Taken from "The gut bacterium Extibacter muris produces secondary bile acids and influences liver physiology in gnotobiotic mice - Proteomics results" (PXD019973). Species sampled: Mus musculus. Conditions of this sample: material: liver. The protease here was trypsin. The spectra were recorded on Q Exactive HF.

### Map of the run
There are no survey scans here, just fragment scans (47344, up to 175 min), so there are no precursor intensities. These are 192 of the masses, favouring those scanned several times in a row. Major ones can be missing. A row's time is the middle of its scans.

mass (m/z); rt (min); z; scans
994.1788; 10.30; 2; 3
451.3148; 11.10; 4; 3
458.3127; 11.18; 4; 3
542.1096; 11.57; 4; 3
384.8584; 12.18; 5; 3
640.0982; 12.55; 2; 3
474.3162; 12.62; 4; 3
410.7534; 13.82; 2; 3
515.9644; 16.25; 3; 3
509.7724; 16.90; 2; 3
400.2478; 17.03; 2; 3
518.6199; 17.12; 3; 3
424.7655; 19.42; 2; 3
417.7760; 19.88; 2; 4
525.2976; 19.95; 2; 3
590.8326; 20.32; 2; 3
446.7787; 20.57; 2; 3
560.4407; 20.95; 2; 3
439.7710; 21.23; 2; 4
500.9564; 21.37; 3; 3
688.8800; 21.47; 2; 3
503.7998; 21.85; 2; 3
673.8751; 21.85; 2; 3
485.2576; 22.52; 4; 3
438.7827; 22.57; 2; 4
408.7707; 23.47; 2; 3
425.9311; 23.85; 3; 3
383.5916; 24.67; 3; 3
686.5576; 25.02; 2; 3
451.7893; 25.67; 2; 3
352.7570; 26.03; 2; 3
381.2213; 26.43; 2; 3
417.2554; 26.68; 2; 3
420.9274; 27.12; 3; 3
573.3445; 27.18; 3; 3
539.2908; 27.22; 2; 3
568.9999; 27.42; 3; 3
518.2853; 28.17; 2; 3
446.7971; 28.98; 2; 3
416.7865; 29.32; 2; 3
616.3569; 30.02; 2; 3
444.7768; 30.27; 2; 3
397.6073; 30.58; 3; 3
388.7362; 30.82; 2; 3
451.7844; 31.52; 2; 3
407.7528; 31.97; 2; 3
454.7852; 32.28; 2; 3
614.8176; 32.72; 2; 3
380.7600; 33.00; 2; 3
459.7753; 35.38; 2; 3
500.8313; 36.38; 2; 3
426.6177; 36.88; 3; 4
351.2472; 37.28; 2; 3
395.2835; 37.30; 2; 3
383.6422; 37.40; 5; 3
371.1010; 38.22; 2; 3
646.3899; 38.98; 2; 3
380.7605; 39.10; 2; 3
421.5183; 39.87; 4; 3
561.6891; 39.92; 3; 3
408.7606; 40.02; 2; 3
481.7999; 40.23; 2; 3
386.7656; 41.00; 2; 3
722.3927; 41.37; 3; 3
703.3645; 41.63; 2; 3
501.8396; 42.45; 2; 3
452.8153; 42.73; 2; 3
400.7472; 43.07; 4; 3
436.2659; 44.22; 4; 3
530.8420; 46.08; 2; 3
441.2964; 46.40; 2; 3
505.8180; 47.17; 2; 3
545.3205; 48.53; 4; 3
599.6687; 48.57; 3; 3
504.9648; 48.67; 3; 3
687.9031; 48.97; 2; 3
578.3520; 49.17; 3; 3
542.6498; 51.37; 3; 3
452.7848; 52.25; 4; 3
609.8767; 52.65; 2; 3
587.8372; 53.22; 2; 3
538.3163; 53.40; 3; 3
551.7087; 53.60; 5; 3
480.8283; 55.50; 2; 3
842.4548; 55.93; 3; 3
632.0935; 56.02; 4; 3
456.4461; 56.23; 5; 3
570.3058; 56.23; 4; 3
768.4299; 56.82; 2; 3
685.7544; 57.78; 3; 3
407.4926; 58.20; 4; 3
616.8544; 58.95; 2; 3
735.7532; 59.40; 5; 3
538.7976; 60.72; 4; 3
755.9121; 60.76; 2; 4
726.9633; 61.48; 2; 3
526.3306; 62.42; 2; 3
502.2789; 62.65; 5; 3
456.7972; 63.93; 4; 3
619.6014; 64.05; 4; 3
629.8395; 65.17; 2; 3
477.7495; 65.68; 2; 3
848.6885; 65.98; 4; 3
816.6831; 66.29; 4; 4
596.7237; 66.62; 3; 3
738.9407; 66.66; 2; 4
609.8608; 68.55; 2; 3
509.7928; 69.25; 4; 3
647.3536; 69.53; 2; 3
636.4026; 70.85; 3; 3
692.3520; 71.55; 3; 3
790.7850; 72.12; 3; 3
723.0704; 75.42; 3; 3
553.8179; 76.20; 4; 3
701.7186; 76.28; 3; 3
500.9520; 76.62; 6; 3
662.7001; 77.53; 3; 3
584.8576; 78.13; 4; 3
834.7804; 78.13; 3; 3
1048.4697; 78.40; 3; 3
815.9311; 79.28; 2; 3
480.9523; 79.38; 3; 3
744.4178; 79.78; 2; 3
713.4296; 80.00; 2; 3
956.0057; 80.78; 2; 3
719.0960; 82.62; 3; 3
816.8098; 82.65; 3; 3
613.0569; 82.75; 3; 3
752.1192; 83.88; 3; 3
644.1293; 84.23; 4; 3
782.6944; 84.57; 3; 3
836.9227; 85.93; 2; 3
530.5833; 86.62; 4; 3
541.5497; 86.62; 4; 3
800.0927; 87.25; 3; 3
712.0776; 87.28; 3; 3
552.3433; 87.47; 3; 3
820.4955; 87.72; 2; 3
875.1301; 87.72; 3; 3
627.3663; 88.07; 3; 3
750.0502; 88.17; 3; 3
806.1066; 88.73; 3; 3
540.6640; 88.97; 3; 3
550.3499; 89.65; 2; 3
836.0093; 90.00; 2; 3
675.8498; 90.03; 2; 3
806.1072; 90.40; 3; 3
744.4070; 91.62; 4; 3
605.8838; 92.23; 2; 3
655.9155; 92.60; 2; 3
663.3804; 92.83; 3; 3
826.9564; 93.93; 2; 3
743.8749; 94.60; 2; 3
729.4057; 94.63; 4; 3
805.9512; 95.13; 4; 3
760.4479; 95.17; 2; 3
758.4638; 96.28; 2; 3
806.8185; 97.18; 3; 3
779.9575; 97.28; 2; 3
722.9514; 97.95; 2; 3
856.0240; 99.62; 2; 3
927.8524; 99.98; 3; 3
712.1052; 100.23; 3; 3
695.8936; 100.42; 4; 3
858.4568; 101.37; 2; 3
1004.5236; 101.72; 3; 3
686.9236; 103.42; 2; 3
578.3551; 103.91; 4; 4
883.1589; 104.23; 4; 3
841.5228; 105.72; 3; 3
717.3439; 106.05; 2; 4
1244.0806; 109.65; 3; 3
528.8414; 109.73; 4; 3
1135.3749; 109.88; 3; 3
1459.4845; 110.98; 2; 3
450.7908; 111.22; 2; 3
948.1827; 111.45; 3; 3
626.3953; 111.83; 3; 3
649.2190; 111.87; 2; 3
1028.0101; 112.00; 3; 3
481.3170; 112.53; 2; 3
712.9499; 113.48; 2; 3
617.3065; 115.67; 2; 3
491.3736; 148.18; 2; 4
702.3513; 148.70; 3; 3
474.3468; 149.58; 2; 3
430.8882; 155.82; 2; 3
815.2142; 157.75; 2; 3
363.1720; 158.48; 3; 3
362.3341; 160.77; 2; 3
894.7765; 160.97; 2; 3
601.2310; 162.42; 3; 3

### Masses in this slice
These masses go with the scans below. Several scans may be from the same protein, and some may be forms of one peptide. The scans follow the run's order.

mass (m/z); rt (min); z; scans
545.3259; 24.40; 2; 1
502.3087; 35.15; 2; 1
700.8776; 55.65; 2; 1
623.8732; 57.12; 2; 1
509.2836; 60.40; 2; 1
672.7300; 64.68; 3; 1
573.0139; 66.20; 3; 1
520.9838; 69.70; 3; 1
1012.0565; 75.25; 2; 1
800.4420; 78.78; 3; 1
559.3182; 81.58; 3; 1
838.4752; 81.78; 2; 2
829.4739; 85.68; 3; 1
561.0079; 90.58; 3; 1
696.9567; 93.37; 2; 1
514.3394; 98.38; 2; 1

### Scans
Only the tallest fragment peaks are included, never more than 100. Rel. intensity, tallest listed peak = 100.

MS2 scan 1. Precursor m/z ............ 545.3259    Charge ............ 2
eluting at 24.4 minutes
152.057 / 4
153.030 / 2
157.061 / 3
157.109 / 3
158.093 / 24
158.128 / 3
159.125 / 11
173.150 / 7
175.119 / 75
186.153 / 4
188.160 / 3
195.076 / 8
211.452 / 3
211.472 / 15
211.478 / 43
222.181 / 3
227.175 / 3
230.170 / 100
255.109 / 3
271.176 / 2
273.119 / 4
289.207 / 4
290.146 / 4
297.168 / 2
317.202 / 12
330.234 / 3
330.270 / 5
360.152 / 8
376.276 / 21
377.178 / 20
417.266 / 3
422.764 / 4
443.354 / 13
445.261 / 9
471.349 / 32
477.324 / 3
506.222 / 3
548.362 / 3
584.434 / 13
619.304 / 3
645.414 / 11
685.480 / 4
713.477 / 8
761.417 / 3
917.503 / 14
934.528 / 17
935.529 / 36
Suggested sequence: K[TMT6plex]ILESDR
Certainty: 0.60
Also possible: [TMT6plex]-KILESDR, probability 0.20
Fragment assignments (best match): 175.119 y1, 290.146 y2, 377.178 y3, 506.222 y4, 619.304 y5, 471.349 b2, 584.434 b3, 713.477 b4, 157.109 y1-18, 158.093 y1-17, 273.119 y2-17, 360.152 y3-17, 330.270 a1, 443.354 a2, 685.480 a4, 230.170 tag ion

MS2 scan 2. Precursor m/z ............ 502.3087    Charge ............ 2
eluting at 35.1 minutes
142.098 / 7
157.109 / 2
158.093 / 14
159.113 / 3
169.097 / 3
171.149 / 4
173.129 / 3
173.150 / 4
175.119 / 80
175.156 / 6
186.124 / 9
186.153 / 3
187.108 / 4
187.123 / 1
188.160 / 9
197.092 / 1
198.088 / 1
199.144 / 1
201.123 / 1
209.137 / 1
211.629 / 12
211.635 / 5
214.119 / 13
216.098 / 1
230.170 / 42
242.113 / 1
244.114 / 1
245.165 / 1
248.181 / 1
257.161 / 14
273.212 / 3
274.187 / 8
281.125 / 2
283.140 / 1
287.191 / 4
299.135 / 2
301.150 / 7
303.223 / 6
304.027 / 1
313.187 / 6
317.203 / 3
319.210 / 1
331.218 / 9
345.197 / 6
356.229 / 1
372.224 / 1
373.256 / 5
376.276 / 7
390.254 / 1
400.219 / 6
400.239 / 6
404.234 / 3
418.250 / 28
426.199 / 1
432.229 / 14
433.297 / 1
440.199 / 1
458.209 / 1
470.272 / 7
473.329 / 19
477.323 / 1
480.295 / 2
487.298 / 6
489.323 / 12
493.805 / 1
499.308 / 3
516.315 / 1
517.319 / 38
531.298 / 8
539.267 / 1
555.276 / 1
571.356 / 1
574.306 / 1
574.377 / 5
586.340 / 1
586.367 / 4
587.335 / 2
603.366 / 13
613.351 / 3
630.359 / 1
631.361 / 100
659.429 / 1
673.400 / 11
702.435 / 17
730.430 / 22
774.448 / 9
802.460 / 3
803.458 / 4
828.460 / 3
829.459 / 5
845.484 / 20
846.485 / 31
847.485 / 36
Suggested sequence: [TMT6plex]-TSVNVVR
Certainty: 0.99
Fragment assignments: 175.119 y1, 274.187 y2, 373.256 y3, 487.298 y4, 586.367 y5, 673.400 y6, 331.218 b1, 418.250 b2, 517.319 b3, 631.361 b4, 730.430 b5, 157.109 y1-18, 158.093 y1-17, 257.161 y2-17, 356.229 y3-17, 470.272 y4-17, 400.239 b2-18, 499.308 b3-18, 613.351 b4-18, 303.223 a1, 390.254 a2, 489.323 a3, 603.366 a4, 702.435 a5, 159.113 SV-28 internal, 169.097 SV-18 internal, 171.149 VV-28 internal, 186.124 VN-28 internal, 187.108 SV internal, 199.144 VV internal, 214.119 VN internal, 283.140 SVN-18 internal, 301.150 SVN internal, 313.187 VNV internal, 400.219 SVNV internal, 230.170 tag ion

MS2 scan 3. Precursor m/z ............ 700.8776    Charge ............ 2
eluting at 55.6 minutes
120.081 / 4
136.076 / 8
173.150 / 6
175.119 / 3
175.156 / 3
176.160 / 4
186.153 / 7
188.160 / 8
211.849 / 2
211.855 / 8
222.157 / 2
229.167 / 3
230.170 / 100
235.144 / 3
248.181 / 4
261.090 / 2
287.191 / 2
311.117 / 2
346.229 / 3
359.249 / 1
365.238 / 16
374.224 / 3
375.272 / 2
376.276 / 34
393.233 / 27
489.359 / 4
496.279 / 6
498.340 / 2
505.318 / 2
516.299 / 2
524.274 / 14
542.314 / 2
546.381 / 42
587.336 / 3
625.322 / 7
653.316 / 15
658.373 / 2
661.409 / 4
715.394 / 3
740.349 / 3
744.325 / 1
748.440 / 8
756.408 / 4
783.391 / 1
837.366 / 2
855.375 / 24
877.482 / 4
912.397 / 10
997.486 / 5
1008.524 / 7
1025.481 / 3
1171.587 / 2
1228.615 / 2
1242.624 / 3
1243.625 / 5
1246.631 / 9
Suggested sequence: [TMT6plex]-YMESDGIK[TMT6plex]
Certainty: 0.99
Fragment assignments: 376.276 y1, 489.359 y2, 546.381 y3, 661.409 y4, 748.440 y5, 877.482 y6, 1008.524 y7, 393.233 b1, 524.274 b2, 653.316 b3, 740.349 b4, 855.375 b5, 912.397 b6, 1025.481 b7, 359.249 y1-17, 837.366 b5-18, 365.238 a1, 496.279 a2, 625.322 a3, 997.486 a7, 261.090 ME internal, 136.076 immonium Y, 230.170 tag ion

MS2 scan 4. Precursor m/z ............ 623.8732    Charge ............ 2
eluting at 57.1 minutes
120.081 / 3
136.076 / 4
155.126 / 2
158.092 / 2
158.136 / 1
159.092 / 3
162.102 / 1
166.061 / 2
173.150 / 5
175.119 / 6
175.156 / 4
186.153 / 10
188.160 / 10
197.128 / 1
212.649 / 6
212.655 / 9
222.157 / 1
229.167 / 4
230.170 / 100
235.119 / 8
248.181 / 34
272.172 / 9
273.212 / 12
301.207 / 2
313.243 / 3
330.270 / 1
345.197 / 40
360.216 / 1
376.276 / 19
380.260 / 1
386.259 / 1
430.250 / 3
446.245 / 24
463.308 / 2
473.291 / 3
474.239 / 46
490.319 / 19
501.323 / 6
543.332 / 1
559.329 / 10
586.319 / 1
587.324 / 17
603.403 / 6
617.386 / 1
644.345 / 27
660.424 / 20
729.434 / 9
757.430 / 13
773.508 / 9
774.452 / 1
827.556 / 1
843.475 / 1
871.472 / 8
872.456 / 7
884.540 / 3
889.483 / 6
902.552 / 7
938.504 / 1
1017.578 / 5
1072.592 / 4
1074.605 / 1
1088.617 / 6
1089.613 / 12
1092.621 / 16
Suggested sequence: [TMT6plex]-DELGLNK[TMT6plex]
Certainty: 0.99
Fragment assignments: 376.276 y1, 490.319 y2, 603.403 y3, 660.424 y4, 773.508 y5, 902.552 y6, 345.197 b1, 474.239 b2, 587.324 b3, 644.345 b4, 757.430 b5, 871.472 b6, 473.291 y2-17, 884.540 y6-18, 446.245 a2, 559.329 a3, 729.434 a5, 843.475 a6, 230.170 tag ion

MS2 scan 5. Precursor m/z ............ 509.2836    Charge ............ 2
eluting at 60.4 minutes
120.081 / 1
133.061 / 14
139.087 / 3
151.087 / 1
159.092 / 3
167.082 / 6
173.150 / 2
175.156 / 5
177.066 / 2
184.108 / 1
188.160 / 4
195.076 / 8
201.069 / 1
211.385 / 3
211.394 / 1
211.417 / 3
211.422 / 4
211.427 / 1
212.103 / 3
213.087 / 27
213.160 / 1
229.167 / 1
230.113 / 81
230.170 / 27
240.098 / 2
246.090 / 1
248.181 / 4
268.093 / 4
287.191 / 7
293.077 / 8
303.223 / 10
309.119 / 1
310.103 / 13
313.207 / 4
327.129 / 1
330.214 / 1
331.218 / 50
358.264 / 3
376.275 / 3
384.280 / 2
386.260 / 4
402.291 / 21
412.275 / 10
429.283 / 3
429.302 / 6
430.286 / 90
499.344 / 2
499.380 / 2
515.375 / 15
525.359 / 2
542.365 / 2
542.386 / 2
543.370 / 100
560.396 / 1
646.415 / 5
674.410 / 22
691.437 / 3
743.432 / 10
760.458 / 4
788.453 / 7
Suggested sequence: [TMT6plex]-TVLMNPN
Certainty: 0.99
Fragment assignments: 133.061 y1, 230.113 y2, 331.218 b1, 430.286 b2, 543.370 b3, 674.410 b4, 788.453 b5, 212.103 y2-18, 213.087 y2-17, 327.129 y3-17, 412.275 b2-18, 525.359 b3-18, 303.223 a1, 402.291 a2, 515.375 a3, 646.415 a4, 760.458 a5, 213.160 VL internal, 246.090 MN internal, 230.170 tag ion

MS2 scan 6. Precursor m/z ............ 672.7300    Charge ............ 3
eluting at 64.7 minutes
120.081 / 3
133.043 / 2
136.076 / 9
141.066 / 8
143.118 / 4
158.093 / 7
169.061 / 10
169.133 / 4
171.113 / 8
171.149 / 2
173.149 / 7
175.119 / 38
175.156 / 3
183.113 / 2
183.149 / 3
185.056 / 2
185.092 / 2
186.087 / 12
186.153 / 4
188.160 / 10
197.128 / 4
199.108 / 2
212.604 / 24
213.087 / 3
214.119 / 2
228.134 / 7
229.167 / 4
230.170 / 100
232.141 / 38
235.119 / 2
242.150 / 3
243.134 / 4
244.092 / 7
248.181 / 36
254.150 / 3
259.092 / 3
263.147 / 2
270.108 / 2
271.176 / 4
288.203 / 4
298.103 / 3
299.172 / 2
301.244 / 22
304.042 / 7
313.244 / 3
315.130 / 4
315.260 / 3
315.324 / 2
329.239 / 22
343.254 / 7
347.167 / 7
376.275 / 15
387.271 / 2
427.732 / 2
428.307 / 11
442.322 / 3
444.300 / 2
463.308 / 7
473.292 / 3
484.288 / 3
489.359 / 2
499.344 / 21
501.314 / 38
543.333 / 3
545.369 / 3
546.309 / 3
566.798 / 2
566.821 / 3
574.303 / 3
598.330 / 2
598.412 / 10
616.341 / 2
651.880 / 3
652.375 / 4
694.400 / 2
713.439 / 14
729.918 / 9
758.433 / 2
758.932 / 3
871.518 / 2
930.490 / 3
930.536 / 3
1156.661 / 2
Suggested sequence: [TMT6plex]-VVAVDC[Carbamidomethyl]GIK[TMT6plex]N[Deamidated]NVIR
Certainty: 0.98
Fragment assignments: 175.119 y1, 288.203 y2, 387.271 y3, 501.314 y4, 616.341 y5, 652.375 y9^2, 329.239 b1, 428.307 b2, 499.344 b3, 598.412 b4, 713.439 b5, 930.490 b7, 758.433 b10^2, 158.093 y1-17, 271.176 y2-17, 484.288 y4-17, 301.244 a1, 133.043 immonium C(cam), 230.170 tag ion, 758.932 b10^2 isotope

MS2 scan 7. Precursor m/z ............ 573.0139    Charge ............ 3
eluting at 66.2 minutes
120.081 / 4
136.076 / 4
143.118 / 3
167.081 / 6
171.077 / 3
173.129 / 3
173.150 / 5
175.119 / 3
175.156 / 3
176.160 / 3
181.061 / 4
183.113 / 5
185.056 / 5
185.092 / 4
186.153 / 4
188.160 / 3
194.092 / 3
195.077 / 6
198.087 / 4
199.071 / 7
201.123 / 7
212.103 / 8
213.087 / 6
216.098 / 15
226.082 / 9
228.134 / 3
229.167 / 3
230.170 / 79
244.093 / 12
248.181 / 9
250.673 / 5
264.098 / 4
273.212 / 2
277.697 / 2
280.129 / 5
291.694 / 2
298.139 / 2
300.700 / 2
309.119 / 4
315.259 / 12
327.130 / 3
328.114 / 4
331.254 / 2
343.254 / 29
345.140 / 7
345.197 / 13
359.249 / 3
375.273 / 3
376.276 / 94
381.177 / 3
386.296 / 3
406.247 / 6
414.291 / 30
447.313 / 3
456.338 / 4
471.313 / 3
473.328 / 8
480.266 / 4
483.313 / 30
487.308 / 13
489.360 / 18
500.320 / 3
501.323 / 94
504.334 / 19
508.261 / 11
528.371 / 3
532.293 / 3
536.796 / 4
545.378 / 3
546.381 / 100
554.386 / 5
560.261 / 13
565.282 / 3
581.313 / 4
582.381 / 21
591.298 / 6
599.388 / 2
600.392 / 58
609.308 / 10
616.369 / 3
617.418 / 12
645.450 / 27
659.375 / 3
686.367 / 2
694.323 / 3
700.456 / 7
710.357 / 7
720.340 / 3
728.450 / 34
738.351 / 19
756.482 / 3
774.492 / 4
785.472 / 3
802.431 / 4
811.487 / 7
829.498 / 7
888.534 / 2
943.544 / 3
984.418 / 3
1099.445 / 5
Suggested sequence: [TMT6plex]-IASVQTNEVGLK[TMT6plex]
Certainty: 0.99
Fragment assignments: 376.276 y1, 489.360 y2, 546.381 y3, 645.450 y4, 774.492 y5, 888.534 y6, 343.254 b1, 414.291 b2, 501.323 b3, 600.392 b4, 728.450 b5, 829.498 b6, 943.544 b7, 359.249 y1-17, 528.371 y3-18, 756.482 y5-18, 483.313 b3-18, 582.381 b4-18, 811.487 b6-18, 315.259 a1, 386.296 a2, 473.328 a3, 700.456 a5, 198.087 TN-18 internal, 216.098 TN internal, 226.082 NE-18 internal, 228.134 VQ internal, 244.093 NE internal, 327.130 TNE-18 internal, 345.140 TNE internal, 230.170 tag ion

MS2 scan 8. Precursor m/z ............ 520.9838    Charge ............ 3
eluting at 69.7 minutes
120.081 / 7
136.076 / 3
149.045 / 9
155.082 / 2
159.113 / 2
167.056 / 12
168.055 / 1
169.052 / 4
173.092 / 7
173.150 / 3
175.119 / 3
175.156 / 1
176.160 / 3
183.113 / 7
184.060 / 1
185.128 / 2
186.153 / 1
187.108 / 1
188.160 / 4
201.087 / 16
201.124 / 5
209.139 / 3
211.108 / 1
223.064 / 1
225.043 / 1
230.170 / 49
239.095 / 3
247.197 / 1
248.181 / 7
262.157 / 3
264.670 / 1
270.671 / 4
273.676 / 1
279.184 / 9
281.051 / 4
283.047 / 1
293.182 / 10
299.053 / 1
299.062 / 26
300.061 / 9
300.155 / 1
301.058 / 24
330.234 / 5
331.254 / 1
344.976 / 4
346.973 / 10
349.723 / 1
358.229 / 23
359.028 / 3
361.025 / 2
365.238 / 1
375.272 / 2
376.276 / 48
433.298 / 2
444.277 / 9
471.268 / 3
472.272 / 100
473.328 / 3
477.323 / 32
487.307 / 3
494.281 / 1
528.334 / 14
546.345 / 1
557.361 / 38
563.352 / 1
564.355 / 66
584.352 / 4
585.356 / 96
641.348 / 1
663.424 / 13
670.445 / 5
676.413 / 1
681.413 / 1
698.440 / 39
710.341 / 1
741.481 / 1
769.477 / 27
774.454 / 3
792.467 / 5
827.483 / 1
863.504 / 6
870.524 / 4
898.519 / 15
Suggested sequence: [TMT6plex]-QNLIAEVSTK[TMT6plex]
Certainty: 0.99
Fragment assignments: 376.276 y1, 477.323 y2, 564.355 y3, 663.424 y4, 792.467 y5, 863.504 y6, 358.229 b1, 472.272 b2, 585.356 b3, 698.440 b4, 769.477 b5, 898.519 b6, 546.345 y3-18, 273.676 y3-18^2, 774.454 y5-18, 681.413 b4-17, 330.234 a1, 444.277 a2, 557.361 a3, 670.445 a4, 741.481 a5, 870.524 a6, 159.113 VS-28 internal, 173.092 AE-28 internal, 185.128 IA internal, 187.108 VS internal, 201.087 AE internal, 300.155 AEV internal, 230.170 tag ion

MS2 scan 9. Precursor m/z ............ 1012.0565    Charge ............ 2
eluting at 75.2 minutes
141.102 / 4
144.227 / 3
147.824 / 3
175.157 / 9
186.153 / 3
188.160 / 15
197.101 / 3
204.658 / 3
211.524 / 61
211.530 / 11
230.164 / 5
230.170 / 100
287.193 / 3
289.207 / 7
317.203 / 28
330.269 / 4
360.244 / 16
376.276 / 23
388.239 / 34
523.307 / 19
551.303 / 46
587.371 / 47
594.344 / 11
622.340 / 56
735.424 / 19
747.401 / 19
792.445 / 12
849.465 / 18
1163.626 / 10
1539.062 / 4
Suggested sequence: [TMT6plex]-SAYALGGLGSGIC[Carbamidomethyl]PNK[TMT6plex]
Certainty: 0.99
Fragment assignments: 376.276 y1, 587.371 y3, 747.401 y4, 317.203 b1, 388.239 b2, 551.303 b3, 622.340 b4, 735.424 b5, 792.445 b6, 849.465 b7, 1163.626 b11, 289.207 a1, 360.244 a2, 523.307 a3, 594.344 a4, 230.170 tag ion

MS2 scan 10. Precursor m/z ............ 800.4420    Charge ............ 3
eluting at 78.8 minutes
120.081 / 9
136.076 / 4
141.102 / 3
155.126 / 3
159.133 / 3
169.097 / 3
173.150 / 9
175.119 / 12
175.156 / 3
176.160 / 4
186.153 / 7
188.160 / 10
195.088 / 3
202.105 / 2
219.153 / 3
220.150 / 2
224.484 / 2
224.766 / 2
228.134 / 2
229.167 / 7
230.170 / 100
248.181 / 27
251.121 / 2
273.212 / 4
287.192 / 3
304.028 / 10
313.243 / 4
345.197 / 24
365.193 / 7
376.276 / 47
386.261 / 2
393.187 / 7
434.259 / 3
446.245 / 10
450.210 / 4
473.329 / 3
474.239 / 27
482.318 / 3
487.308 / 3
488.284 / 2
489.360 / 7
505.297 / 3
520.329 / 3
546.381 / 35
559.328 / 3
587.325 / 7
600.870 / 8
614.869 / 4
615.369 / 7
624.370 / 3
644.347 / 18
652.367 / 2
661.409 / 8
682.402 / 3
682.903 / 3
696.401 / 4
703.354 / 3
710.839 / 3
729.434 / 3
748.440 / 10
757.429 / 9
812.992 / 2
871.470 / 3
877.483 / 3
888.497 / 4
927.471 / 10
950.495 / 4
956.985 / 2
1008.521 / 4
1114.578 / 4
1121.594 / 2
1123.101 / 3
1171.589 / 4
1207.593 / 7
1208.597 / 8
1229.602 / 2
Compared with scan 3, the neutral mass is about 998.56 Da heavier. Recurring here: scan 3's y1, y2, y3, y4, y5, y6 and y7.
Suggested sequence: [TMT6plex]-DELGLNK[TMT6plex]YMESDGIK[TMT6plex]
Certainty: 0.99
Fragment assignments: 376.276 y1, 489.360 y2, 546.381 y3, 661.409 y4, 748.440 y5, 877.483 y6, 1008.521 y7, 1171.589 y8, 345.197 b1, 474.239 b2, 587.325 b3, 644.347 b4, 757.429 b5, 871.470 b6, 614.869 b7^2, 696.401 b8^2, 927.471 b12^2, 446.245 a2, 559.328 a3, 729.434 a5, 228.134 LN internal, 652.367 K[TMT6plex]YM internal, 136.076 immonium Y, 230.170 tag ion

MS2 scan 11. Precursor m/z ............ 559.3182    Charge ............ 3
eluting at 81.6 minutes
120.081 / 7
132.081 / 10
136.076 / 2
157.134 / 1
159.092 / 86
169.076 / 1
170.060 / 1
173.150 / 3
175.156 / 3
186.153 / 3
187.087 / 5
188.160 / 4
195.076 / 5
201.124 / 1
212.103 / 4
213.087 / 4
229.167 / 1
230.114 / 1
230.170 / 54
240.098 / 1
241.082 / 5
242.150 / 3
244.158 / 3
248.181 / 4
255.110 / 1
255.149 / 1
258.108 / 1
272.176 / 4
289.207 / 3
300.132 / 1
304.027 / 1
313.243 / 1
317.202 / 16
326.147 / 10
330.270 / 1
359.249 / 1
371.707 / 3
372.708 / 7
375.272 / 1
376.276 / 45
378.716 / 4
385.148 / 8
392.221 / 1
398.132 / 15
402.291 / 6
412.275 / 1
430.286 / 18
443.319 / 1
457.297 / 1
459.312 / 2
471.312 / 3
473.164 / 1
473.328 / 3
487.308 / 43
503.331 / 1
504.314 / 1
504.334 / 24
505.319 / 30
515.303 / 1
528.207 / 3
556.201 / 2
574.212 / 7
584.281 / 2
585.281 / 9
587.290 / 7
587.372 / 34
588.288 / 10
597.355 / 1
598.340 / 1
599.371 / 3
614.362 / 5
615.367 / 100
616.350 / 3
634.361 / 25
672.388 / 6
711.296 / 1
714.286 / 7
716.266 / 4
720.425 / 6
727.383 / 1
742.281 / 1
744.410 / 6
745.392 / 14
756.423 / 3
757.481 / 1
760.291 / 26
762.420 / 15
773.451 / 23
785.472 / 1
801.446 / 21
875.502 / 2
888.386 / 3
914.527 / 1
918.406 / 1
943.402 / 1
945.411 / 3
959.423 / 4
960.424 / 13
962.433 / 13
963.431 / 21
Suggested sequence: [TMT6plex]-SLGQWLQEEK[TMT6plex]
Certainty: 0.99
Fragment assignments: 376.276 y1, 505.319 y2, 634.361 y3, 762.420 y4, 875.502 y5, 317.202 b1, 430.286 b2, 487.308 b3, 615.367 b4, 801.446 b5, 914.527 b6, 359.249 y1-17, 244.158 y2-18^2, 616.350 y3-18, 744.410 y4-18, 745.392 y4-17, 372.708 y4-18^2, 412.275 b2-18, 597.355 b4-18, 598.340 b4-17, 289.207 a1, 402.291 a2, 459.312 a3, 587.372 a4, 773.451 a5, 230.114 QE-28 internal, 240.098 QE-18 internal, 242.150 LQ internal, 258.108 QE internal, 159.092 immonium W, 230.170 tag ion

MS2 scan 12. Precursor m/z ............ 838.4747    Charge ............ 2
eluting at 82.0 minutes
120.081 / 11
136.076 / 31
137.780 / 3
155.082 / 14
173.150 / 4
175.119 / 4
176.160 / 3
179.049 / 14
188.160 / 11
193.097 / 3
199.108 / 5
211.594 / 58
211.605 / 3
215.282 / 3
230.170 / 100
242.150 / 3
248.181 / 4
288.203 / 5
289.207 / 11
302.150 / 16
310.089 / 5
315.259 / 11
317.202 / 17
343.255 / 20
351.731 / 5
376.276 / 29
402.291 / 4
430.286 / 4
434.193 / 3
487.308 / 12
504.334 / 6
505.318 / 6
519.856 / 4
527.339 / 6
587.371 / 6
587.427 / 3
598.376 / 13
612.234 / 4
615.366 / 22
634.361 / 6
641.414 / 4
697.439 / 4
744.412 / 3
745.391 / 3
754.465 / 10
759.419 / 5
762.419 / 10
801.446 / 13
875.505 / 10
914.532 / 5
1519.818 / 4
Same neutral mass as scan 11, at another charge and at about the same time. Recurring here: that scan's b4, b5, b6, y1, y2, y3, y4 and y5.
Suggested sequence: [TMT6plex]-SLGQWLQEEK[TMT6plex]
Certainty: 0.99
Fragment assignments: 376.276 y1, 505.318 y2, 634.361 y3, 762.419 y4, 875.505 y5, 317.202 b1, 430.286 b2, 487.308 b3, 615.366 b4, 801.446 b5, 914.532 b6, 744.412 y4-18, 745.391 y4-17, 289.207 a1, 402.291 a2, 587.371 a4, 230.170 tag ion

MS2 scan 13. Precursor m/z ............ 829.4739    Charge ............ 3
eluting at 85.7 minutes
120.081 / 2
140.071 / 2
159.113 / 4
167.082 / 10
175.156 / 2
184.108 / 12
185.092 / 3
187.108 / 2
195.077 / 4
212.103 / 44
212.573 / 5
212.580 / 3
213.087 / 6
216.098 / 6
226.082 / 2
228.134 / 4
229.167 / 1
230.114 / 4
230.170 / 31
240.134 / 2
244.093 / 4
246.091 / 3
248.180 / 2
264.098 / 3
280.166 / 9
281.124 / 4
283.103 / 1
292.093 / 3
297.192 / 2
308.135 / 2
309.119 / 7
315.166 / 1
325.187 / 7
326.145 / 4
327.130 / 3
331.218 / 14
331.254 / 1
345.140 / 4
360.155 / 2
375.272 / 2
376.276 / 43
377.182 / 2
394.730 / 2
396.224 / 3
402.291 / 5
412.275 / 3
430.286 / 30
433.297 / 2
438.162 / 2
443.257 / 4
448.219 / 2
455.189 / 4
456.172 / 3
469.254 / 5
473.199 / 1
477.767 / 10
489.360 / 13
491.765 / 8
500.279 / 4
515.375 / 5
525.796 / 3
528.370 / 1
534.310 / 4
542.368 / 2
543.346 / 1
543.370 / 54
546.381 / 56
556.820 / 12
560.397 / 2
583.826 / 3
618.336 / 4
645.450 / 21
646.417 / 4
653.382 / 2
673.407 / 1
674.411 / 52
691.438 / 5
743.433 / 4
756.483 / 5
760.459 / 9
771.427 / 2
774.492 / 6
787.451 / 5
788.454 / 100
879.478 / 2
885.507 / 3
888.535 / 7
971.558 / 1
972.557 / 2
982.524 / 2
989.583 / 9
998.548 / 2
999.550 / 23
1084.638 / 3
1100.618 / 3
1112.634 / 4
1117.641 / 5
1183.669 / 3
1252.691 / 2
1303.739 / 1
Against scan 7, the neutral mass is about 769.38 Da heavier. Recurring here: scan 7's y1, y2, y3, y4, y5 and y6. Moved by the same mass: that scan's b1 to 1112.634 (b8 here), b2 to 1183.669 (b9 here).
Suggested sequence: [TMT6plex]-TVLMNPNIASVQTNEVGLK[TMT6plex]
Certainty: 0.99
Fragment assignments: 376.276 y1, 489.360 y2, 546.381 y3, 645.450 y4, 774.492 y5, 888.535 y6, 989.583 y7, 1117.641 y8, 1303.739 y10, 331.218 b1, 430.286 b2, 543.370 b3, 674.411 b4, 788.454 b5, 885.507 b6, 999.550 b7, 1112.634 b8, 1183.669 b9, 528.370 y3-18, 756.483 y5-18, 972.557 y7-17, 1100.618 y8-17, 412.275 b2-18, 771.427 b5-17, 982.524 b7-17, 1252.691 b10-18, 402.291 a2, 515.375 a3, 646.417 a4, 760.459 a5, 971.558 a7, 1084.638 a8, 159.113 SV-28 internal, 184.108 NP-28 internal, 187.108 SV internal, 212.103 NP internal, 216.098 TN internal, 226.082 NE-18 internal, 228.134 NI internal, 230.114 QT internal, 244.093 NE internal, 246.091 MN internal, 315.166 SVQ internal, 325.187 PNI internal, 326.145 NPN internal, 327.130 TNE-18 internal, 345.140 TNE internal, 396.224 PNIA internal, 473.199 QTNE internal, 230.170 tag ion

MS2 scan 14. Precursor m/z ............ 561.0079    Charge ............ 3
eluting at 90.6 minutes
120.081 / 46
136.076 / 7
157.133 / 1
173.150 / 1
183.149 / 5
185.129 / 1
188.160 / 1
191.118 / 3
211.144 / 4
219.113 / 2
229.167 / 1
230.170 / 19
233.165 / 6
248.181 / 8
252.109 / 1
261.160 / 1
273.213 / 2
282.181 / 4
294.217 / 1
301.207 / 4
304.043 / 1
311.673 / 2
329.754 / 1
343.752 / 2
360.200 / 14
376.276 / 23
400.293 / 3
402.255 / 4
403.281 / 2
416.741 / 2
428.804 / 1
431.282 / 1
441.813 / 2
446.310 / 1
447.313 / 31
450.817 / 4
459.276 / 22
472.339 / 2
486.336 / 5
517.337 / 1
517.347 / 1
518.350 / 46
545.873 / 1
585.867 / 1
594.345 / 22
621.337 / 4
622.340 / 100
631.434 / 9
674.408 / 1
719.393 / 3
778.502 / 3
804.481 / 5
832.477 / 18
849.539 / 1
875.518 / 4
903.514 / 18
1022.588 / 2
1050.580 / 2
Suggested sequence: [TMT6plex]-ATGYPLAFIAAK[TMT6plex]
Certainty: 0.99
Fragment assignments: 376.276 y1, 447.313 y2, 518.350 y3, 631.434 y4, 778.502 y5, 849.539 y6, 301.207 b1, 402.255 b2, 459.276 b3, 622.340 b4, 719.393 b5, 832.477 b6, 903.514 b7, 1050.580 b8, 273.213 a1, 431.282 a3, 594.345 a4, 804.481 a6, 875.518 a7, 1022.588 a8, 157.133 LA-28 internal, 183.149 PL-28 internal, 185.129 LA internal, 191.118 AF-28 internal, 211.144 PL internal, 219.113 AF internal, 233.165 FI-28 internal, 261.160 FI internal, 282.181 PLA internal, 120.081 immonium F, 136.076 immonium Y, 230.170 tag ion

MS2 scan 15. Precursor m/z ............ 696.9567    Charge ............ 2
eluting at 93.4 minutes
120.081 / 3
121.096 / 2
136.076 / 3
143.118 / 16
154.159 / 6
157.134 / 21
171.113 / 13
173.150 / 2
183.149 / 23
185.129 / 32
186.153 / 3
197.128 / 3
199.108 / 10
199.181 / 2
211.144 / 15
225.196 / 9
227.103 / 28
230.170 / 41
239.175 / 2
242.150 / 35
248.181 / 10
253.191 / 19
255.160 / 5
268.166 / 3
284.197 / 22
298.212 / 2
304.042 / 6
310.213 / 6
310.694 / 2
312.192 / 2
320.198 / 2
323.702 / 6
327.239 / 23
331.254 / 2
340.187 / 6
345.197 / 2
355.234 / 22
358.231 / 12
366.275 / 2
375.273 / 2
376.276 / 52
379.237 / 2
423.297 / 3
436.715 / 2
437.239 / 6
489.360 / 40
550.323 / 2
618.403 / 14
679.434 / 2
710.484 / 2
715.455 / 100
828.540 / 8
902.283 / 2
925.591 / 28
Suggested sequence: IALGIPLPEIK[TMT6plex]
Certainty: 0.99
Fragment assignments: 376.276 y1, 489.360 y2, 618.403 y3, 715.455 y4, 828.540 y5, 925.591 y6, 185.129 b2, 298.212 b3, 355.234 b4, 157.134 a2, 327.239 a4, 143.118 LG-28 internal, 171.113 LG internal, 183.149 IP-28 internal, 199.108 PE-28 internal, 211.144 IP internal, 227.103 PE internal, 242.150 ALG internal, 268.166 GIP internal, 284.197 LGI internal, 340.187 LPE internal, 437.239 PLPE internal, 550.323 PLPEI internal, 230.170 tag ion

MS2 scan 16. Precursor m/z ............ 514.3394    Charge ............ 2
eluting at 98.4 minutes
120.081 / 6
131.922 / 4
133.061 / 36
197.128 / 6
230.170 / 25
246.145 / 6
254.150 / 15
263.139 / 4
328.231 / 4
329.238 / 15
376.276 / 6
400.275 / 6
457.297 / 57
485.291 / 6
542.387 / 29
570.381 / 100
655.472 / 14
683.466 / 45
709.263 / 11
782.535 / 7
Suggested sequence: [TMT6plex]-VAGLLVLN
Certainty: 0.99
Fragment assignments: 133.061 y1, 246.145 y2, 329.238 b1, 400.275 b2, 457.297 b3, 570.381 b4, 683.466 b5, 782.535 b6, 542.387 a4, 655.472 a5, 230.170 tag ion

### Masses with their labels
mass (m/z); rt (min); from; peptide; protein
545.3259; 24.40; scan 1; K[TMT6plex]ILESDR (uncertain); Cps1, if the peptide is right
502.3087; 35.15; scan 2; [TMT6plex]-TSVNVVR; Cps1
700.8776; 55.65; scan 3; [TMT6plex]-YMESDGIK[TMT6plex]; Cps1
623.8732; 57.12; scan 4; [TMT6plex]-DELGLNK[TMT6plex]; Cps1
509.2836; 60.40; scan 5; [TMT6plex]-TVLMNPN; Cps1
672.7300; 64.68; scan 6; [TMT6plex]-VVAVDC[Carbamidomethyl]GIK[TMT6plex]N[Deamidated]NVIR; Cps1
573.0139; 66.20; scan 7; [TMT6plex]-IASVQTNEVGLK[TMT6plex]; Cps1
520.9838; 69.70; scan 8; [TMT6plex]-QNLIAEVSTK[TMT6plex]; Cps1
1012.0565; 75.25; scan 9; [TMT6plex]-SAYALGGLGSGIC[Carbamidomethyl]PNK[TMT6plex]; Cps1
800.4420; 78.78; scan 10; [TMT6plex]-DELGLNK[TMT6plex]YMESDGIK[TMT6plex]; Cps1
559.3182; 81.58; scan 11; [TMT6plex]-SLGQWLQEEK[TMT6plex]; Cps1
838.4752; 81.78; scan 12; [TMT6plex]-SLGQWLQEEK[TMT6plex]; Cps1
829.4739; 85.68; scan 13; [TMT6plex]-TVLMNPNIASVQTNEVGLK[TMT6plex]; Cps1
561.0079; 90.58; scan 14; [TMT6plex]-ATGYPLAFIAAK[TMT6plex]; Cps1
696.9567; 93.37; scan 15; IALGIPLPEIK[TMT6plex]; Cps1
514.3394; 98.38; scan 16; [TMT6plex]-VAGLLVLN; Cps1

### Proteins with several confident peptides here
- Scans 2, 3, 4, 5, 6, 7, 8, 9, 10, 11, 12, 13, 14, 15 and 16: 14 peptides of Carbamoyl-phosphate synthase [ammonia], mitochondrial (Cps1, Q8C196). These scans cover residues 113-135, 148-157, 198-207, 220-233, 459-477, 588-603, 683-689 and 729-751 of its 1500 residues. Scan 1 may belong here too.